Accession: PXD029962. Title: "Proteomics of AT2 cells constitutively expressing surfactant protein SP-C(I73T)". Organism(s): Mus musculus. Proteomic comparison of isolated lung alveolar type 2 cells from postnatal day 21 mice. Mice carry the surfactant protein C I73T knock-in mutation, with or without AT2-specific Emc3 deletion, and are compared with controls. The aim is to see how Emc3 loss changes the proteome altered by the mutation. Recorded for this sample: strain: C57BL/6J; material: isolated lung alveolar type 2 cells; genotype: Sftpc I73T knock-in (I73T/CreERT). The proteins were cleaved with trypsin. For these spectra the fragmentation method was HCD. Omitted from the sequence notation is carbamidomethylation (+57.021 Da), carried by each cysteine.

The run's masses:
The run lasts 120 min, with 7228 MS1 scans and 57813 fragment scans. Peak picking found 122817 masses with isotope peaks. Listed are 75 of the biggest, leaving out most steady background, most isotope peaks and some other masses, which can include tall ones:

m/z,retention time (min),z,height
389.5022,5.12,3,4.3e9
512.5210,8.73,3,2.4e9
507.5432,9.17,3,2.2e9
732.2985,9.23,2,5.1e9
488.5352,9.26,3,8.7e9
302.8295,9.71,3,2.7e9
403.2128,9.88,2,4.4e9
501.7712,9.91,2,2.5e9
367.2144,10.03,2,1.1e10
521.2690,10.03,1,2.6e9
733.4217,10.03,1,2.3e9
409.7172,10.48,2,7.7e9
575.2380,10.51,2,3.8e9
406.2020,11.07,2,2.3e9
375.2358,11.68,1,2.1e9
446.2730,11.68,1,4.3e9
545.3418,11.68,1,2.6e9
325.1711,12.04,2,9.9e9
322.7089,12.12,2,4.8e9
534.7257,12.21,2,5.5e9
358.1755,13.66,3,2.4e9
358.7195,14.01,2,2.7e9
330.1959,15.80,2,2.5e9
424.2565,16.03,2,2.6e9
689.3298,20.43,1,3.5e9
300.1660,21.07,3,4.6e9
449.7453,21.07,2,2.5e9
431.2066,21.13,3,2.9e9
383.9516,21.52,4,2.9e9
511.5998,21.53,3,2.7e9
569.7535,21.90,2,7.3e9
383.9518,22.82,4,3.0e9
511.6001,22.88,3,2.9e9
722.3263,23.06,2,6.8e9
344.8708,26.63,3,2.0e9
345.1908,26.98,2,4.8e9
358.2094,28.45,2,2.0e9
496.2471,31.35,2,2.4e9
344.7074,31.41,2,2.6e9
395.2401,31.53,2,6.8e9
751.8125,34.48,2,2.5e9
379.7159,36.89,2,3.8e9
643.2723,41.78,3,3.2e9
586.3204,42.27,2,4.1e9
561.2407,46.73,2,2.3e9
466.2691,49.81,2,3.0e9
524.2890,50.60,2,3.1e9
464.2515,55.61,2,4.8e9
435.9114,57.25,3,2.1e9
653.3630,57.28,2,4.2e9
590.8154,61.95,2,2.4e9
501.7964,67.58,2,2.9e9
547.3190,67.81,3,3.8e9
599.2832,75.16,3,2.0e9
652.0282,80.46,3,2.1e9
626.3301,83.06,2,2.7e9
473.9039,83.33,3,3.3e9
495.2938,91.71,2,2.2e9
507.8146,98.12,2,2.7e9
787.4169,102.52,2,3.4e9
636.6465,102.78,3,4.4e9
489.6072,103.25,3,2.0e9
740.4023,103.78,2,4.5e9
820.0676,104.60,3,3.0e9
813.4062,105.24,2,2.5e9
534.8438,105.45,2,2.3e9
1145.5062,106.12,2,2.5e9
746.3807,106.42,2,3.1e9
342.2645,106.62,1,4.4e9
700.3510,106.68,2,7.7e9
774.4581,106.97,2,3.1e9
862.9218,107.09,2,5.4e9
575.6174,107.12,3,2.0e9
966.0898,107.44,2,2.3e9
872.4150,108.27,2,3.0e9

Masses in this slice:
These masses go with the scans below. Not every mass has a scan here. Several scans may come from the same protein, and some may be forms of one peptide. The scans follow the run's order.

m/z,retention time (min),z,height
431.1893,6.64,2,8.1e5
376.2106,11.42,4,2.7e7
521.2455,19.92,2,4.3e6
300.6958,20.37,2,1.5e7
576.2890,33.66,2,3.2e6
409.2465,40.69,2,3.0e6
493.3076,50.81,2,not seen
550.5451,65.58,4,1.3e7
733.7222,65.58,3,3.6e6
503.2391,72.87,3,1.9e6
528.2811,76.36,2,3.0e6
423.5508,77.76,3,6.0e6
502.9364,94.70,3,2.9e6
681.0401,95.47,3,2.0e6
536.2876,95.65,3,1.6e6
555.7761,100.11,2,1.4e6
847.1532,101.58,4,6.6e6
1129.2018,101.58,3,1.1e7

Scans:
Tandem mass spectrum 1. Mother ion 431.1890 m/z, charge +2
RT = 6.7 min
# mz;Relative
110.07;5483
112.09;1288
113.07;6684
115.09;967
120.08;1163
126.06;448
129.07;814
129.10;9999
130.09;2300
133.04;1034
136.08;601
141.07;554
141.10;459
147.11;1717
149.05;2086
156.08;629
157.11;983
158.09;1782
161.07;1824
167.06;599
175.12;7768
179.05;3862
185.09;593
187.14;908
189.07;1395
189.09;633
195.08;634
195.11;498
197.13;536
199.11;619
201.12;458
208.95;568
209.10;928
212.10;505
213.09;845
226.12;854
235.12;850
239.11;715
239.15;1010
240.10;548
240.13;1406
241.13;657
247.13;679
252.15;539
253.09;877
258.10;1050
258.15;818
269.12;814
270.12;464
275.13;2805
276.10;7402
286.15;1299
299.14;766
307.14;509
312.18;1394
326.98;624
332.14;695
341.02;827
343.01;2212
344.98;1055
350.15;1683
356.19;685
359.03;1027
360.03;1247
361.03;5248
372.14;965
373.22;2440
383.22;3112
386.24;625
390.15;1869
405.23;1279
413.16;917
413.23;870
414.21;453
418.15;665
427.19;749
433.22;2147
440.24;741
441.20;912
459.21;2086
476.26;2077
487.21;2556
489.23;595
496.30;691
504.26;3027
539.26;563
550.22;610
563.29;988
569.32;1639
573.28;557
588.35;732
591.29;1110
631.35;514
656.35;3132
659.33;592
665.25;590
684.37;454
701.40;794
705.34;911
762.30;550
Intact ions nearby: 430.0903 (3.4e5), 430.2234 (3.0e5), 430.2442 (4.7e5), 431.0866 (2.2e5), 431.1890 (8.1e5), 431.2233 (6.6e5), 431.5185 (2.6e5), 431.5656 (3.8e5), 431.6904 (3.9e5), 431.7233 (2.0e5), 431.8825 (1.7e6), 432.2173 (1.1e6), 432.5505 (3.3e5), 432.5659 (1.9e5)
Leading candidate: VPDHHPC
Chance of being right: 0.90
Marked peaks: 110.07 immonium H; 133.04 immonium C(cam); 179.05 y1; 197.13 b2; 276.10 y2; 413.16 y3; 550.22 y4; 665.25 y5; 762.30 y6

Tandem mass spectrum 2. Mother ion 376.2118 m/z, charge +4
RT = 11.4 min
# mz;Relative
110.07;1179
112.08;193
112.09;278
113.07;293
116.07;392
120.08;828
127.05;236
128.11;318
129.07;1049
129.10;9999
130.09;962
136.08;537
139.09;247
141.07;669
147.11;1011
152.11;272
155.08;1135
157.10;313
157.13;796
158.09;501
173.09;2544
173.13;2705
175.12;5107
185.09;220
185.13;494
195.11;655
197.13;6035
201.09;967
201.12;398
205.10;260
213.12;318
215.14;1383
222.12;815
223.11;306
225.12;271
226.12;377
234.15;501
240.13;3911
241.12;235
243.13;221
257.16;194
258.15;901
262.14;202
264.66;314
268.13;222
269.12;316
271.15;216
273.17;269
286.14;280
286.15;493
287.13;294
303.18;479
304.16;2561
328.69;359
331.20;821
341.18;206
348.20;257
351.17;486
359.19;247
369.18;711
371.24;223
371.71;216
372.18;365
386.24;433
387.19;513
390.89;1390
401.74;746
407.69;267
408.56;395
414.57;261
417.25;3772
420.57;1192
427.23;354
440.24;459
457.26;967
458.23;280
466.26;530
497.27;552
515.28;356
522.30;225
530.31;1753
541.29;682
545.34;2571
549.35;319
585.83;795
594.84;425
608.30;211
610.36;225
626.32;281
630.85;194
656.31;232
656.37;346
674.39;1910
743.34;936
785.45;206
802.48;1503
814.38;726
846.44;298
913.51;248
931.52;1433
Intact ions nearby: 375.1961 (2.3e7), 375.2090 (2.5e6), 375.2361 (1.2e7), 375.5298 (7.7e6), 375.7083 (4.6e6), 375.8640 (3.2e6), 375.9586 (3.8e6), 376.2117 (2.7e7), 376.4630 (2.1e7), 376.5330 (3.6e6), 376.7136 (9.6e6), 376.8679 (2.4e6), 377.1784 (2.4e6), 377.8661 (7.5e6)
Leading candidate: KEAIVMLHYIER
Chance of being right: 0.85
Runners-up: EEVTQLKERLEK (prob. 0.10)
Marked peaks, taking the likeliest candidate: 110.07 immonium H; 112.09 immonium R-NH3; 136.08 immonium Y; 158.09 y1-NH3; 175.12 y1; 213.12 b4-NH3 2+; 240.13 b2-H2O; 241.12 b2-NH3; 258.15 b2; 286.15 y2-H2O; 287.13 y2-NH3; 304.16 y2; 371.71 precursor-H2O 4+; 417.25 y3; 785.45 b7

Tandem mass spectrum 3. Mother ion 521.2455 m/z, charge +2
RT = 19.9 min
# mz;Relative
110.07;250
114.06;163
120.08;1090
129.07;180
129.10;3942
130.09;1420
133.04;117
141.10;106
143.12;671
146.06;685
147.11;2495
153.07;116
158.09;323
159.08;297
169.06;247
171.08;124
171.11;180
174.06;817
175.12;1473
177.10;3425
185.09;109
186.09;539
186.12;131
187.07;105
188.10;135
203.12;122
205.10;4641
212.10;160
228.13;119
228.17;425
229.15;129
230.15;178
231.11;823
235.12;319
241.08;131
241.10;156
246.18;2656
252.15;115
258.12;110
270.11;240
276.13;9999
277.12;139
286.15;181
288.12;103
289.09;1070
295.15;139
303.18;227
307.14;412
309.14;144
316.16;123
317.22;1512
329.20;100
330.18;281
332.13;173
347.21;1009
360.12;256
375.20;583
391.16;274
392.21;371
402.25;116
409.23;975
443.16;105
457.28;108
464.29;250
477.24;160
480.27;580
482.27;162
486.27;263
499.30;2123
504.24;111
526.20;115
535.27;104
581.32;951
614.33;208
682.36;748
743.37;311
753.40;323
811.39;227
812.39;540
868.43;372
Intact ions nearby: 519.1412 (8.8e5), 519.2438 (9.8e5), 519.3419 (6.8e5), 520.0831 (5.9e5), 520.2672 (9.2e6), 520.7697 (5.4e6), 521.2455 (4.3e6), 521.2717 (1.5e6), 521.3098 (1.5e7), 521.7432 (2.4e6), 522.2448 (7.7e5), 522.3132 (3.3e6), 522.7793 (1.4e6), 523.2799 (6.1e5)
Leading candidate: [Acetyl]-MDATTAPHR
Chance of being right: 0.99
Marked peaks: 110.07 immonium H; 146.06 a1; 158.09 y1-NH3; 174.06 b1; 175.12 y1; 289.09 b2; 295.15 y2-NH3; 332.13 a3; 360.12 b3; 392.21 y3-NH3; 409.23 y3; 443.16 b4-H2O; 480.27 y4; 581.32 y5; 682.36 y6; 753.40 y7; 868.43 y8

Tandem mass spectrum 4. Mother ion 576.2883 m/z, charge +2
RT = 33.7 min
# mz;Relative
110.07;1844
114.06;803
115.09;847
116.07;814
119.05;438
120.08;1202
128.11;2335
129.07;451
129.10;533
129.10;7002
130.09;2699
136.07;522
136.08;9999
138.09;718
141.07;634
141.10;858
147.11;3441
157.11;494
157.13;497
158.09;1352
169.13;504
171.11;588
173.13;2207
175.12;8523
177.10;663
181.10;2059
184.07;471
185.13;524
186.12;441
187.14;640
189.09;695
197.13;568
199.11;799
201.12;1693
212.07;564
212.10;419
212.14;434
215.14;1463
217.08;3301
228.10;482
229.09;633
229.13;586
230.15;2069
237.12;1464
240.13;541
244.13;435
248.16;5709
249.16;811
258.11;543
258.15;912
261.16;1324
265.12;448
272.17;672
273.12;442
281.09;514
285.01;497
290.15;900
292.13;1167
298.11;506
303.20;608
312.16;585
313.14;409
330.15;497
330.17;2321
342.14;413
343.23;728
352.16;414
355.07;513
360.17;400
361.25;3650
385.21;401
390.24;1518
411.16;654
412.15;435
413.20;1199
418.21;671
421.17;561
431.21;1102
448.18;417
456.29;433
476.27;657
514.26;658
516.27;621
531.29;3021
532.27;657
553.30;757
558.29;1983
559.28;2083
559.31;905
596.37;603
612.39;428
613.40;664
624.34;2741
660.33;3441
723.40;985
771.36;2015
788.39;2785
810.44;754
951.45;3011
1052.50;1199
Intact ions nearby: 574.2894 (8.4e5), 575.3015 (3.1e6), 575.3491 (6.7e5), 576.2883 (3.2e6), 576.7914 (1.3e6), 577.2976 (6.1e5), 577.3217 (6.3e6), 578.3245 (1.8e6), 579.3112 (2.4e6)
Leading candidate: VTYQELQDR
Chance of being right: 0.99
Marked peaks: 136.08 immonium Y; 157.11 y1-H2O; 158.09 y1-NH3; 173.13 a2; 175.12 y1; 201.12 b2; 273.12 y2-NH3; 290.15 y2; 418.21 y3; 421.17 int(YQE); 514.26 y4-NH3; 531.29 y4; 660.33 y5; 771.36 y6-NH3; 788.39 y6; 951.45 y7; 1052.50 y8

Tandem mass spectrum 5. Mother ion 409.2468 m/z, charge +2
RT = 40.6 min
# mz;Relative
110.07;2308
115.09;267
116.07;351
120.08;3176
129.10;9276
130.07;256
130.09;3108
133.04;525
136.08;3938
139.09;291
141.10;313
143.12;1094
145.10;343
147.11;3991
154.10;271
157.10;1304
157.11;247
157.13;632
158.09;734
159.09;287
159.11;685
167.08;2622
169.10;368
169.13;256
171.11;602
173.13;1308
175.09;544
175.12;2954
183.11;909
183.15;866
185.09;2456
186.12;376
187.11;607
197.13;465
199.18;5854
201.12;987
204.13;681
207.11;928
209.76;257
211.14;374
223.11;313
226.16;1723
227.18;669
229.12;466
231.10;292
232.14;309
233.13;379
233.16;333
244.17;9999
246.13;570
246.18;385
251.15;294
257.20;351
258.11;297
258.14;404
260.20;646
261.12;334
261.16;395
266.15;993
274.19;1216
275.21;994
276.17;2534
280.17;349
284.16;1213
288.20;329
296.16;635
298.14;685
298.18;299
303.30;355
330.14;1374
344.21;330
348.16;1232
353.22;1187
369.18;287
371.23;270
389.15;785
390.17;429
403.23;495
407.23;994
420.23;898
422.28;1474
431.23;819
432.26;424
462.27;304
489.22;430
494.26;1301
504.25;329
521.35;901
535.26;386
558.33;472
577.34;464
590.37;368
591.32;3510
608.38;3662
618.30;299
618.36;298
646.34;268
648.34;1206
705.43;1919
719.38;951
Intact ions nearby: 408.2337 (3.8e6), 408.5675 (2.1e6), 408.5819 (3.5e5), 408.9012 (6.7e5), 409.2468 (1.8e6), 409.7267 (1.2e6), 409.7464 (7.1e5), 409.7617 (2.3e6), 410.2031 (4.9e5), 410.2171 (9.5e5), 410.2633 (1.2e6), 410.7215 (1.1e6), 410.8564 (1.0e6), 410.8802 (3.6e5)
Leading candidate: ILPSYPK
Chance of being right: 0.95
Marked peaks: 129.10 y1-H2O; 130.09 y1-NH3; 136.08 immonium Y; 147.11 y1; 199.18 a2; 226.16 y2-H2O; 227.18 b2; 244.17 y2; 280.17 int(LPS-H2O); 296.16 y5 2+; 298.18 int(LPS); 330.14 int(PSY-H2O); 348.16 int(PSY); 407.23 y3; 494.26 y4; 591.32 y5

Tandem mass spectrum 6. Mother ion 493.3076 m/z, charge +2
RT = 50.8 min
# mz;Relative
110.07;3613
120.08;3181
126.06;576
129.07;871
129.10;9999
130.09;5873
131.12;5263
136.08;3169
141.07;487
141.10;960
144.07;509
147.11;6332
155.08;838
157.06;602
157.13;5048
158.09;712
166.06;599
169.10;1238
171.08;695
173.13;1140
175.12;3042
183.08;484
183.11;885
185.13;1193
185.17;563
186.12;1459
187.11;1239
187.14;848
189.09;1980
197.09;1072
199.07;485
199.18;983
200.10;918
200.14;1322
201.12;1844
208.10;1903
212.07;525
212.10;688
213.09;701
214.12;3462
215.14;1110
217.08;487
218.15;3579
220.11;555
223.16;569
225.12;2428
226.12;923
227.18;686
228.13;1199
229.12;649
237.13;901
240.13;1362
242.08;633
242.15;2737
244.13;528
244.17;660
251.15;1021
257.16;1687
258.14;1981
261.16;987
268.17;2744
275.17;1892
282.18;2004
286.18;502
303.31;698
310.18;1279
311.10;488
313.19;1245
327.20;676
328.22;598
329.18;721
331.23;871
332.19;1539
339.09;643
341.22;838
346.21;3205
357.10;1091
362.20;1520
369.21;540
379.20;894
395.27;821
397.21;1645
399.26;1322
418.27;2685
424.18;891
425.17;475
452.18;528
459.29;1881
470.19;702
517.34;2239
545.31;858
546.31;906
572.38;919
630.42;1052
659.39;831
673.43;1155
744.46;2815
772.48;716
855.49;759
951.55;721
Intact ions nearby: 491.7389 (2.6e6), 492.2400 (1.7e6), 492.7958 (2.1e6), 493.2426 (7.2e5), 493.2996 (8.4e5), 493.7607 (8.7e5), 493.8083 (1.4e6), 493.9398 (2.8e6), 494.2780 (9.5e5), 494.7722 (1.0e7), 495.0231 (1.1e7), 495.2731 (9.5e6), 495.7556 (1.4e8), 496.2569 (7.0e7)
Leading candidate: LQATLLAQK
Chance of being right: 0.99
Marked peaks: 129.10 y1-H2O; 130.09 y1-NH3; 147.11 y1; 225.12 b2-NH3; 242.15 b2; 257.16 y2-H2O; 258.14 y2-NH3; 268.17 int(ATL-H2O); 275.17 y2; 286.18 int(ATL); 313.19 b3; 328.22 int(TLL); 329.18 y3-NH3; 346.21 y3; 397.21 b4-NH3; 399.26 int(ATLL); 459.29 y4; 572.38 y5; 673.43 y6; 744.46 y7; 855.49 y8-NH3

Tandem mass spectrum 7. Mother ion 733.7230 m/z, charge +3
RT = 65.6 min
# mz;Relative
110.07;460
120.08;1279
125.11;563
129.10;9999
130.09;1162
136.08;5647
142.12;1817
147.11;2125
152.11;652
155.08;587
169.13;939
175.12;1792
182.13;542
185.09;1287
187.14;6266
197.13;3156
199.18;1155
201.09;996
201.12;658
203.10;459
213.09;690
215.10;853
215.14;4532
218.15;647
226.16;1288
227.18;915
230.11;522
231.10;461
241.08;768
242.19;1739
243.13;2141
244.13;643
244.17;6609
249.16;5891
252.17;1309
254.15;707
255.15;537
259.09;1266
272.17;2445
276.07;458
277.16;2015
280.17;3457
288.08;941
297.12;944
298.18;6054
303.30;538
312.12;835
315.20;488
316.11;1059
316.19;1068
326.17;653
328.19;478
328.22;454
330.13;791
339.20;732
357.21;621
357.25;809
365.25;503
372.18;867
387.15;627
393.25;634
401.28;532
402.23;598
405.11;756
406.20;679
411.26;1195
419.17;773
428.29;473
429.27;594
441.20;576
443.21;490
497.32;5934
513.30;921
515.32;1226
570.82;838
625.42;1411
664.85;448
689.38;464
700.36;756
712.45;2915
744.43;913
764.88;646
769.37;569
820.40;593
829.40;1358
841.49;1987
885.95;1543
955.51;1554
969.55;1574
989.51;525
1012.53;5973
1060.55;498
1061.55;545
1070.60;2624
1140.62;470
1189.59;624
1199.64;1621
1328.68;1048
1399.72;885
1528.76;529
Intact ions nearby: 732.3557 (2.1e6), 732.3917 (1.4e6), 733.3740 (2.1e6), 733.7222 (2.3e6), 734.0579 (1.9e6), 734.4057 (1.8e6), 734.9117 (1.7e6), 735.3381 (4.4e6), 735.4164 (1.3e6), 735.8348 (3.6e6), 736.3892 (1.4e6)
Leading candidate: LTTIIEEAEETQESKPKPR
Chance of being right: 0.99
Marked peaks: 175.12 y1; 185.09 int(TT-H2O); 187.14 a2; 197.13 b2-H2O; 199.18 int(II-CO); 201.09 int(EA); 203.10 int(TT); 213.09 int(ET-H2O); 215.14 b2; 226.16 int(KP); 227.18 int(II); 230.11 int(TQ); 231.10 int(ET); 241.08 int(EE-H2O); 243.13 int(IE); 255.15 y2-NH3; 259.09 int(EE); 272.17 y2; 298.18 b3-H2O; 312.12 int(EEA-H2O); 316.19 b3; 328.22 int(TII); 330.13 int(EEA); 372.18 int(IEE); 401.28 a4; 411.26 b4-H2O; 429.27 b4; 443.21 int(IEEA); 497.32 y4; 625.42 y5; 664.85 y11 2+; 700.36 y12 2+; 712.45 y6; 764.88 y13 2+; 820.40 y14-H2O 2+; 829.40 y14 2+; 841.49 y7; 885.95 y15 2+; 969.55 y8; 1070.60 y9; 1199.64 y10; 1328.68 y11; 1399.72 y12; 1528.76 y13

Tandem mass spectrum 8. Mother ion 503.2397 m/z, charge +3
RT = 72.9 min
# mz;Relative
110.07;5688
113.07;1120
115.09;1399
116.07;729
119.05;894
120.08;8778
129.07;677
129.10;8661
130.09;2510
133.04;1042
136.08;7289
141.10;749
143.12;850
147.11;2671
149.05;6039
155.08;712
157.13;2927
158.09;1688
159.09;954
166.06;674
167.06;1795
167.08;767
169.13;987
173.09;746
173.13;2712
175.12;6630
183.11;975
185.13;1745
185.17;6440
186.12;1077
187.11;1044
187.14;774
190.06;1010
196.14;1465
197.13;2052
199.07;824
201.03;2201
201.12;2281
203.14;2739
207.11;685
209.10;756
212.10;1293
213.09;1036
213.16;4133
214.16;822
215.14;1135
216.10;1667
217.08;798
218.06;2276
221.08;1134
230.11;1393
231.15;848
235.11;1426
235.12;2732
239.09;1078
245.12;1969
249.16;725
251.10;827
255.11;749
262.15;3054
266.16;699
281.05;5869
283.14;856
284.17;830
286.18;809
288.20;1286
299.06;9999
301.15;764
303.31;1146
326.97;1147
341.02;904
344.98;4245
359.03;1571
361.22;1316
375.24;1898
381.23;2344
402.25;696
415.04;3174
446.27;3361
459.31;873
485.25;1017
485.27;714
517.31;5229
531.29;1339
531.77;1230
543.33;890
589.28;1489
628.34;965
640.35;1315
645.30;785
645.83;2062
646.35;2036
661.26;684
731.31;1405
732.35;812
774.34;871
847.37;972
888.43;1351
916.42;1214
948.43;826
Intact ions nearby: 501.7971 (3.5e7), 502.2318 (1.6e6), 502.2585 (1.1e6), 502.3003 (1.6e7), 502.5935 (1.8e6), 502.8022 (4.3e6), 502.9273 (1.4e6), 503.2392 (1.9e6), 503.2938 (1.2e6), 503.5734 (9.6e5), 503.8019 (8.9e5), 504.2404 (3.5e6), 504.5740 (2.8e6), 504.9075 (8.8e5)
Leading candidate: GCIDREMEAALSR
Chance of being right: 0.99
Marked peaks: 133.04 immonium C(cam); 158.09 y1-NH3; 175.12 y1; 190.06 a2; 218.06 b2; 245.12 y2-NH3; 262.15 y2; 375.24 y3; 446.27 y4; 517.31 y5; 531.77 y9 2+; 589.28 y10 2+; 628.34 y6-H2O; 645.83 y11 2+; 646.35 y6; 731.31 b6; 888.43 y8-H2O

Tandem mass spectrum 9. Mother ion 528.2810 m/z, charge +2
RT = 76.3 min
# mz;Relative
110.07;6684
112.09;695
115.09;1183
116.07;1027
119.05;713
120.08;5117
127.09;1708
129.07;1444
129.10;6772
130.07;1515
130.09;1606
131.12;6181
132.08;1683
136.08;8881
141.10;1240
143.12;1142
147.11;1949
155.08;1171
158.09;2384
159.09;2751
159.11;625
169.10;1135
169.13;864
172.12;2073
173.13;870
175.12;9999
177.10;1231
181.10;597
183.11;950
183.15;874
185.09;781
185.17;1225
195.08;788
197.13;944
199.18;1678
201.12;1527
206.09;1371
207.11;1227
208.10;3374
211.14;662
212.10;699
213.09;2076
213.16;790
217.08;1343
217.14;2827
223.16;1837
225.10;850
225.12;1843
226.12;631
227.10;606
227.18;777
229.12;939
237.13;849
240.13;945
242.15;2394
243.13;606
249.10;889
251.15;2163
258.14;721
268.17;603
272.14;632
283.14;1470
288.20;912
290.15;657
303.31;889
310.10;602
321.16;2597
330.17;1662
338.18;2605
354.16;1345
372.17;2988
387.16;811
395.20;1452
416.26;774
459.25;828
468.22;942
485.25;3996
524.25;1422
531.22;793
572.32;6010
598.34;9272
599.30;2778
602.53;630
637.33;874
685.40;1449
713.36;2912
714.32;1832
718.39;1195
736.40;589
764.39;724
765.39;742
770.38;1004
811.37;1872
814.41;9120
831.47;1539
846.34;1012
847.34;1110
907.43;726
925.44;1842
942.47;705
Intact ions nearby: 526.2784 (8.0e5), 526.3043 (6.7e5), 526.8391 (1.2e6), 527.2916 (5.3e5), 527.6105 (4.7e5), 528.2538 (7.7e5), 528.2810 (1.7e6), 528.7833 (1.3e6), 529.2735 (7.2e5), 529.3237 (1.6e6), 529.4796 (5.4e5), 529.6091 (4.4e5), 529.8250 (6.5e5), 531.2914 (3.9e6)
Leading candidate: LQTDLFYR
Chance of being right: 0.99
Marked peaks: 112.09 immonium R-NH3; 120.08 immonium F; 136.08 immonium Y; 158.09 y1-NH3; 175.12 y1; 225.12 b2-NH3; 242.15 b2; 321.16 y2-NH3; 330.17 int(TDL); 338.18 y2; 468.22 y3-NH3; 485.25 y3; 598.34 y4; 713.36 y5; 814.41 y6; 925.44 y7-NH3; 942.47 y7
Further peaks fit a co-eluting peptide: RDDGSWEVIEGYR [z=3] - 272.14 b2; 387.16 b3; 395.20 y3; 524.25 y4; 531.22 b5; 637.33 y5; 736.40 y6; 846.34 b7

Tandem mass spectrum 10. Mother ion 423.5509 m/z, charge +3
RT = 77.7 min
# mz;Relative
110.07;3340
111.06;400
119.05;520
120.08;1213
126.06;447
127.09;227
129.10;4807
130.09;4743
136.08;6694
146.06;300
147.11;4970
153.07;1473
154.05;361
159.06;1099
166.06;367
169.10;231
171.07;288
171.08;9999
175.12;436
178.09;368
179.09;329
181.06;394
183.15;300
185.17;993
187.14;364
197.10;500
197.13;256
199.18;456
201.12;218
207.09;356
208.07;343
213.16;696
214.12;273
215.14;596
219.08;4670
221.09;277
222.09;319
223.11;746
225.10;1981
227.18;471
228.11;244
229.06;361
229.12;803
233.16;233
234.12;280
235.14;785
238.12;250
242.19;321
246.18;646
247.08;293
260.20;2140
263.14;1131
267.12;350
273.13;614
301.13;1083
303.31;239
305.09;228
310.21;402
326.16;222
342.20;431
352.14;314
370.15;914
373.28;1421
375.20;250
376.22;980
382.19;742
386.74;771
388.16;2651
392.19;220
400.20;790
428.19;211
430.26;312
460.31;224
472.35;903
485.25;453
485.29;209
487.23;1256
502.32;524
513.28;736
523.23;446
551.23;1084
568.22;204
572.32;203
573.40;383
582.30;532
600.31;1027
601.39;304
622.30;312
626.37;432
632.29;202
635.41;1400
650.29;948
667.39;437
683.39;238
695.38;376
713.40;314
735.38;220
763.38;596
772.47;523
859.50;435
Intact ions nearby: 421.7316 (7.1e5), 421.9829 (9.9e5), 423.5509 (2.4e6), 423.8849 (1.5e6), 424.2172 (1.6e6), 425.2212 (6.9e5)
Leading candidate: DMYSHYVLLK
Chance of being right: 0.99
Marked peaks: 110.07 immonium H; 129.10 y1-H2O; 130.09 y1-NH3; 136.08 immonium Y; 147.11 y1; 187.14 y3 2+; 219.08 a2; 229.06 b2-H2O; 242.19 y2-H2O; 247.08 b2; 260.20 y2; 370.15 int(YSH-H2O); 373.28 y3; 376.22 int(YVL); 386.74 y6 2+; 388.16 int(YSH); 400.20 int(HYV); 430.26 y7 2+; 472.35 y4; 487.23 int(SHYV); 513.28 int(HYVL); 551.23 int(YSHY); 635.41 y5; 772.47 y6; 859.50 y7

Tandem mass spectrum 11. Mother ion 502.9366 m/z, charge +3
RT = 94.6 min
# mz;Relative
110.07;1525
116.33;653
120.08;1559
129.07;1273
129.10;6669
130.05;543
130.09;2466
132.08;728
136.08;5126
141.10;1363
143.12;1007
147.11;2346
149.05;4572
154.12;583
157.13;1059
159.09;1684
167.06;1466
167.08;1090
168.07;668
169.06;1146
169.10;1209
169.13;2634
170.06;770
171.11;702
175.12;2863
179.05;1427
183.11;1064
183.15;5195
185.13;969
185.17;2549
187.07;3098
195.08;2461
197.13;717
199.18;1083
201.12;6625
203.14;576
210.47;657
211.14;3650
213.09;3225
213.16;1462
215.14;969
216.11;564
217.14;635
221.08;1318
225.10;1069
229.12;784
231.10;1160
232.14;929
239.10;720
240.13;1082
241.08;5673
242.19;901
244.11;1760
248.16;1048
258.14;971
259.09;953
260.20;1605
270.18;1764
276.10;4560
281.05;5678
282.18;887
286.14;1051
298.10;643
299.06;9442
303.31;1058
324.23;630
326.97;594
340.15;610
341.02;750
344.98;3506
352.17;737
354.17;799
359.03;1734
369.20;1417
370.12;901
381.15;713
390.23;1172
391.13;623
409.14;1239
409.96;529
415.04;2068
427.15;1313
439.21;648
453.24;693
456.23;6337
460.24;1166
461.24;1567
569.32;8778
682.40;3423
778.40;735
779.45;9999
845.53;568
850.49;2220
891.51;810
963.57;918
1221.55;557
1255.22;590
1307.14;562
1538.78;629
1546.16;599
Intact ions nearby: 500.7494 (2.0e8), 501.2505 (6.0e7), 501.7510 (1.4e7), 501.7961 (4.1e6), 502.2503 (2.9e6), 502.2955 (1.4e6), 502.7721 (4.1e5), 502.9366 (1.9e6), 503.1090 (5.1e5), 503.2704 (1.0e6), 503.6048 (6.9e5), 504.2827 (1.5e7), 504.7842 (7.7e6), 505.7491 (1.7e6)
Leading candidate: EEEGVLAPLLSHGR
Chance of being right: 0.99
Marked peaks: 110.07 immonium H; 175.12 y1; 231.10 a2; 232.14 y2; 241.08 b2-H2O; 259.09 b2; 270.18 int(GVL); 282.18 int(LAP); 286.14 int(EGV); 324.23 int(PLL); 352.17 y3-NH3; 369.20 y3; 370.12 b3-H2O; 390.23 y7 2+; 427.15 b4-H2O; 439.21 y4-NH3; 456.23 y4; 569.32 y5; 682.40 y6; 779.45 y7; 850.49 y8; 963.57 y9

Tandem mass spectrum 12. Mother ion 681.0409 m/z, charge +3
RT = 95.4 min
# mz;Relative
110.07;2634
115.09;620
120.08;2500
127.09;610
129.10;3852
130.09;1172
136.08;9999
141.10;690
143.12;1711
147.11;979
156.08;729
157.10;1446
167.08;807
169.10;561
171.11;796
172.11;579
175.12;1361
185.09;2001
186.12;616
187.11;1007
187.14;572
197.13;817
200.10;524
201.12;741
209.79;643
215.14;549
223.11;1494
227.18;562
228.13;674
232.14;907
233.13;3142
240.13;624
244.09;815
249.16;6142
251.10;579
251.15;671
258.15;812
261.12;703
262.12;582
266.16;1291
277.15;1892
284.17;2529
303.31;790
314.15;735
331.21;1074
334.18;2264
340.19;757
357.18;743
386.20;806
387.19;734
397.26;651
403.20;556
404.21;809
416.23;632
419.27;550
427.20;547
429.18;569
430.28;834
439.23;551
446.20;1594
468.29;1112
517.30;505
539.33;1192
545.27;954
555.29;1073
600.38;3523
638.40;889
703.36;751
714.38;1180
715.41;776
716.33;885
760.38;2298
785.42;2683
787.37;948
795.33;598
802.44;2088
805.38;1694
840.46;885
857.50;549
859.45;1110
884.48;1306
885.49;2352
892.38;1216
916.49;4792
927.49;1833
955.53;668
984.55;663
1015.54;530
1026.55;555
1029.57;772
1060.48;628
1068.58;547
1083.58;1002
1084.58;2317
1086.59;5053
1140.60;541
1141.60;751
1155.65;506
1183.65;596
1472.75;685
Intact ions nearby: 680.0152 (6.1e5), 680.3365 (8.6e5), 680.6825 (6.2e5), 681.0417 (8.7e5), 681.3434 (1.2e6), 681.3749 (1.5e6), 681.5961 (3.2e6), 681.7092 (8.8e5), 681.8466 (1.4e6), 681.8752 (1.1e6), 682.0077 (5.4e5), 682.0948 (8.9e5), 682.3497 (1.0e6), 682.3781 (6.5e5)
Leading candidate: RLSVEEAVAAGVVGGEIQEK
Chance of being right: 0.99
Marked peaks: 127.09 b2-NH3 2+; 129.10 y1-H2O; 130.09 y1-NH3; 147.11 y1; 200.10 int(AAG); 228.13 int(AGV); 244.09 int(GGE); 258.15 y2-H2O; 357.18 int(GGEI); 386.20 y3-H2O; 387.19 y3-NH3; 404.21 y3; 517.30 y4; 703.36 y6; 714.38 b6; 760.38 y7; 785.42 b7; 859.45 y8; 884.48 b8; 955.53 b9; 1015.54 y10; 1026.55 b10; 1068.58 y11-H2O; 1083.58 b11; 1086.59 y11; 1140.60 y12-NH3; 1141.60 y12-NH3 iso1
Further peaks fit a co-eluting peptide: YLGINSDGLVVGR [z=2] - 175.12 y1; 232.14 y2; 277.15 b2; 331.21 y3; 334.18 b3; 430.28 y4; 600.38 y6; 715.41 y7; 802.44 y8; 916.49 y9; 1029.57 y10

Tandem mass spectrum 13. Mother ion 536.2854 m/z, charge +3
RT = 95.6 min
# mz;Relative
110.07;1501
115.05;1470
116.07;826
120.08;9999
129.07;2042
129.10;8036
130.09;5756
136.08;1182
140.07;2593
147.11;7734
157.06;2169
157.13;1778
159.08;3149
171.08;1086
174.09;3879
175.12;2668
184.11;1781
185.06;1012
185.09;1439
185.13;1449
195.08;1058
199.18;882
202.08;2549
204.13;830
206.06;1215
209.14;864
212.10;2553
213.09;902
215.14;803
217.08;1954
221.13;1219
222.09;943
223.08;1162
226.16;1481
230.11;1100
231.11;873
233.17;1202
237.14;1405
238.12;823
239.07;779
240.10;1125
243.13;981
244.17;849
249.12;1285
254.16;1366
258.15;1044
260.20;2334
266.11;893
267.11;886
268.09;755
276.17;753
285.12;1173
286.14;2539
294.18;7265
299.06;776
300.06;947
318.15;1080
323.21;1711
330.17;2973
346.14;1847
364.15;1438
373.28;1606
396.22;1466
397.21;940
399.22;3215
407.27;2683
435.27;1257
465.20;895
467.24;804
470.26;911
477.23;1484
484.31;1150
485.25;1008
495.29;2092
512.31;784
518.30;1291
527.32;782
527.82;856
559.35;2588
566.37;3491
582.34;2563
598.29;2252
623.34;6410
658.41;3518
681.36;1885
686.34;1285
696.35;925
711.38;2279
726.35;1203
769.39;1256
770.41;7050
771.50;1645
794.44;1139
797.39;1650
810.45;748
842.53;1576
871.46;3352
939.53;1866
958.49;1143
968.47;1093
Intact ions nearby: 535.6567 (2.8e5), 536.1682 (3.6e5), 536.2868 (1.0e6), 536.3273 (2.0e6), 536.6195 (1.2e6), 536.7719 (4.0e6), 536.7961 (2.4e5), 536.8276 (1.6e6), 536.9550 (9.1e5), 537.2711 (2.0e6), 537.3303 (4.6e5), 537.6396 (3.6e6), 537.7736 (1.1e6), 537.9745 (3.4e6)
Leading candidate: RPQTDQAVEFFIR
Chance of being right: 0.90
Marked peaks: 120.08 immonium F; 175.12 y1; 237.14 b2-NH3; 254.16 b2; 435.27 y3; 582.34 y4; 598.29 b5; 711.38 y5; 726.35 b6; 769.39 a7; 797.39 b7; 810.45 y6
Further peaks fit a co-eluting peptide: NSTFSELFK [z=2] - 147.11 y1; 202.08 b2; 294.18 y2; 407.27 y3; 623.34 y5; 770.41 y6; 871.46 y7; 958.49 y8

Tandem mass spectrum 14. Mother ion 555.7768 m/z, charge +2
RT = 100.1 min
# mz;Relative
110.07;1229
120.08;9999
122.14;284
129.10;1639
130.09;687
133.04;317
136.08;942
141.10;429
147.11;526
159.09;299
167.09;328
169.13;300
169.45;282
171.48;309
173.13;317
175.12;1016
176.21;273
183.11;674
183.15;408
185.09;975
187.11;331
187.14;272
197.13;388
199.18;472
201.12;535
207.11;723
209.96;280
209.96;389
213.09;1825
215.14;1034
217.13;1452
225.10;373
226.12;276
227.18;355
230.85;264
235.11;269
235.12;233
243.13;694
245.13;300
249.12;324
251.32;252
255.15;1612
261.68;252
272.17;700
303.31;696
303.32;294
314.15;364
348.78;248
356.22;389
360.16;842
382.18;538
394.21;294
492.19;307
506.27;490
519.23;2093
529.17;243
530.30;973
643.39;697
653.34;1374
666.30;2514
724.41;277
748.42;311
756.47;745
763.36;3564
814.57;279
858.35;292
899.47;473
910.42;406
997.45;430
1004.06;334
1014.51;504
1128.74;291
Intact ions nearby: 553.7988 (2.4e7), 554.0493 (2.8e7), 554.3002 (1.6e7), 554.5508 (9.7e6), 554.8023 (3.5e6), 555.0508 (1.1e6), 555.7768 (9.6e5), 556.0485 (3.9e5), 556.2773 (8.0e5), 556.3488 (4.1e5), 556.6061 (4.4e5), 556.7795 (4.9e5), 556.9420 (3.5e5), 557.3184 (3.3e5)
Leading candidate: LSFPFSCPR
Chance of being right: 0.99
Marked peaks: 120.08 immonium F; 133.04 immonium C(cam); 173.13 a2; 175.12 y1; 183.11 b2-H2O; 201.12 b2; 207.11 int(SF-CO); 217.13 int(FP-CO); 235.11 int(SF); 245.13 int(FP); 255.15 y2-NH3; 272.17 y2; 382.18 y6 2+; 492.19 int(PFSC); 519.23 y4; 666.30 y5; 763.36 y6; 910.42 y7; 997.45 y8
Further peaks fit a co-eluting peptide: ELLIIGGVAAR [z=2] - 243.13 b2; 356.22 b3; 530.30 y6; 643.39 y7; 756.47 y8

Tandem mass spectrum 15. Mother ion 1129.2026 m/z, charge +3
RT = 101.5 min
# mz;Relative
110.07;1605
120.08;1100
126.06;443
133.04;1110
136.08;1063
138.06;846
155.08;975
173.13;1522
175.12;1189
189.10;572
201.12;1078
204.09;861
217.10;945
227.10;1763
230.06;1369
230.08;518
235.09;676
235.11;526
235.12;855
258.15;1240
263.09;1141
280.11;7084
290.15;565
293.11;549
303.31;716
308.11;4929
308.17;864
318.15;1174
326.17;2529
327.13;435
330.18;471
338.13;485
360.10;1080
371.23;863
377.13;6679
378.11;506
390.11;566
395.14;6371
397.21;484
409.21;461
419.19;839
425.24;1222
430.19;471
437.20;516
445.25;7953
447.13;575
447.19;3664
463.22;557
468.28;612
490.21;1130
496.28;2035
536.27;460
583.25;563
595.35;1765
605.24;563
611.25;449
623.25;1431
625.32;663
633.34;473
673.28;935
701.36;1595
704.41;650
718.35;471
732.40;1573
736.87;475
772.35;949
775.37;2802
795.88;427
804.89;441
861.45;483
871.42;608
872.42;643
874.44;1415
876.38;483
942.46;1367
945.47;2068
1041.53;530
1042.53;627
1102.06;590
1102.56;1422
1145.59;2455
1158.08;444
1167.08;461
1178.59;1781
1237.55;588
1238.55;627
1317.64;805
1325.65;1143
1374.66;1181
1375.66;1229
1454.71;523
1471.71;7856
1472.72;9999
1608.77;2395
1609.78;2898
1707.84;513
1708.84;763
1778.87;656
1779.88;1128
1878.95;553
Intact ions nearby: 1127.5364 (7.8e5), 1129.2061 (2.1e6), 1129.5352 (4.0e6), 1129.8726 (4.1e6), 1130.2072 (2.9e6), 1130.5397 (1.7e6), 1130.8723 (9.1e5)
Leading candidate: CFSIDNPGYEPEVVAVHPGGDTVAVGGTDGNVR
Chance of being right: 0.99
Marked peaks: 110.07 immonium H; 120.08 immonium F; 133.04 a1; 136.08 immonium Y; 155.08 int(PG); 173.13 int(SI-CO); 175.12 y1; 201.12 int(SI); 217.10 int(FS-H2O); 227.10 int(EP); 230.08 int(DN); 235.11 int(FS); 235.12 int(HP); 280.11 a2; 293.11 int(YE); 308.11 b2; 308.17 int(AVH); 318.15 int(PGY); 326.17 int(PEV); 327.13 int(DNP); 371.23 int(TVAV); 377.13 b3-H2O; 395.14 b3; 425.24 int(PEVV); 430.19 int(SIDN); 445.25 y4; 447.19 int(PGYE); 463.22 int(FSID); 490.21 b4-H2O; 496.28 int(PEVVA); 595.35 int(PEVVAV); 605.24 b5-H2O; 623.25 b5; 673.28 int(PGYEPE); 718.35 y7; 775.37 y8; 795.88 y17-H2O 2+; 804.89 y17 2+; 874.44 y9; 945.47 y10; 1102.06 y23 2+; 1102.56 y23 2+ iso1; 1145.59 y12; 1317.64 y14; 1374.66 y15; 1375.66 y15 iso1; 1471.71 y16; 1472.72 y16 iso1; 1608.77 y17; 1609.78 y17 iso1; 1707.84 y18; 1708.84 y18 iso1; 1778.87 y19; 1779.88 y19 iso1

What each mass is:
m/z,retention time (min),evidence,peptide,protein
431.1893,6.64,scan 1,VPDHHPC,Cct2
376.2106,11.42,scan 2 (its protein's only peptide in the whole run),KEAIVMLHYIER,Clhc1 (rests on one peptide)
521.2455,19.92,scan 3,[Acetyl]-MDATTAPHR,Ak8
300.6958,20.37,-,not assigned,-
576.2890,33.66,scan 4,VTYQELQDR,Eppk1
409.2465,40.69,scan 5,ILPSYPK,Ak8
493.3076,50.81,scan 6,LQATLLAQK,Ak8
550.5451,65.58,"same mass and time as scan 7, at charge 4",LTTIIEEAEETQESKPKPR,Eppk1
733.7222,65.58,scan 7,LTTIIEEAEETQESKPKPR,Eppk1
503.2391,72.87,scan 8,GCIDREMEAALSR,Eppk1
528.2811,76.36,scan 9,LQTDLFYR,Ak8
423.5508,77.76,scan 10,DMYSHYVLLK,Mid1ip1
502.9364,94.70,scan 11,EEEGVLAPLLSHGR,Ap1m2
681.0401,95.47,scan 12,RLSVEEAVAAGVVGGEIQEK,Eppk1
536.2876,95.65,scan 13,RPQTDQAVEFFIR,Smap1
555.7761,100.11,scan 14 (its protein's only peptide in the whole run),LSFPFSCPR,Fzd7 (rests on one peptide)
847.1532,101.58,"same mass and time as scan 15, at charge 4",CFSIDNPGYEPEVVAVHPGGDTVAVGGTDGNVR,Wdr1
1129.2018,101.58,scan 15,CFSIDNPGYEPEVVAVHPGGDTVAVGGTDGNVR,Wdr1

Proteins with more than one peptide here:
- Scans 3, 5, 6 and 9: 4 peptides of Adenylate kinase 8 (Ak8, Q32M07). These scans cover residues 1-9, 229-235, 283-291 and 431-438 of its 479 residues.
- Scans 4, 7, 8 and 12: 4 peptides of Epiplakin (Eppk1, Q8R0W0). These scans cover residues 1075-1087, 2071-2079, 2288-2307 and 2571-2589 of its 6548 residues.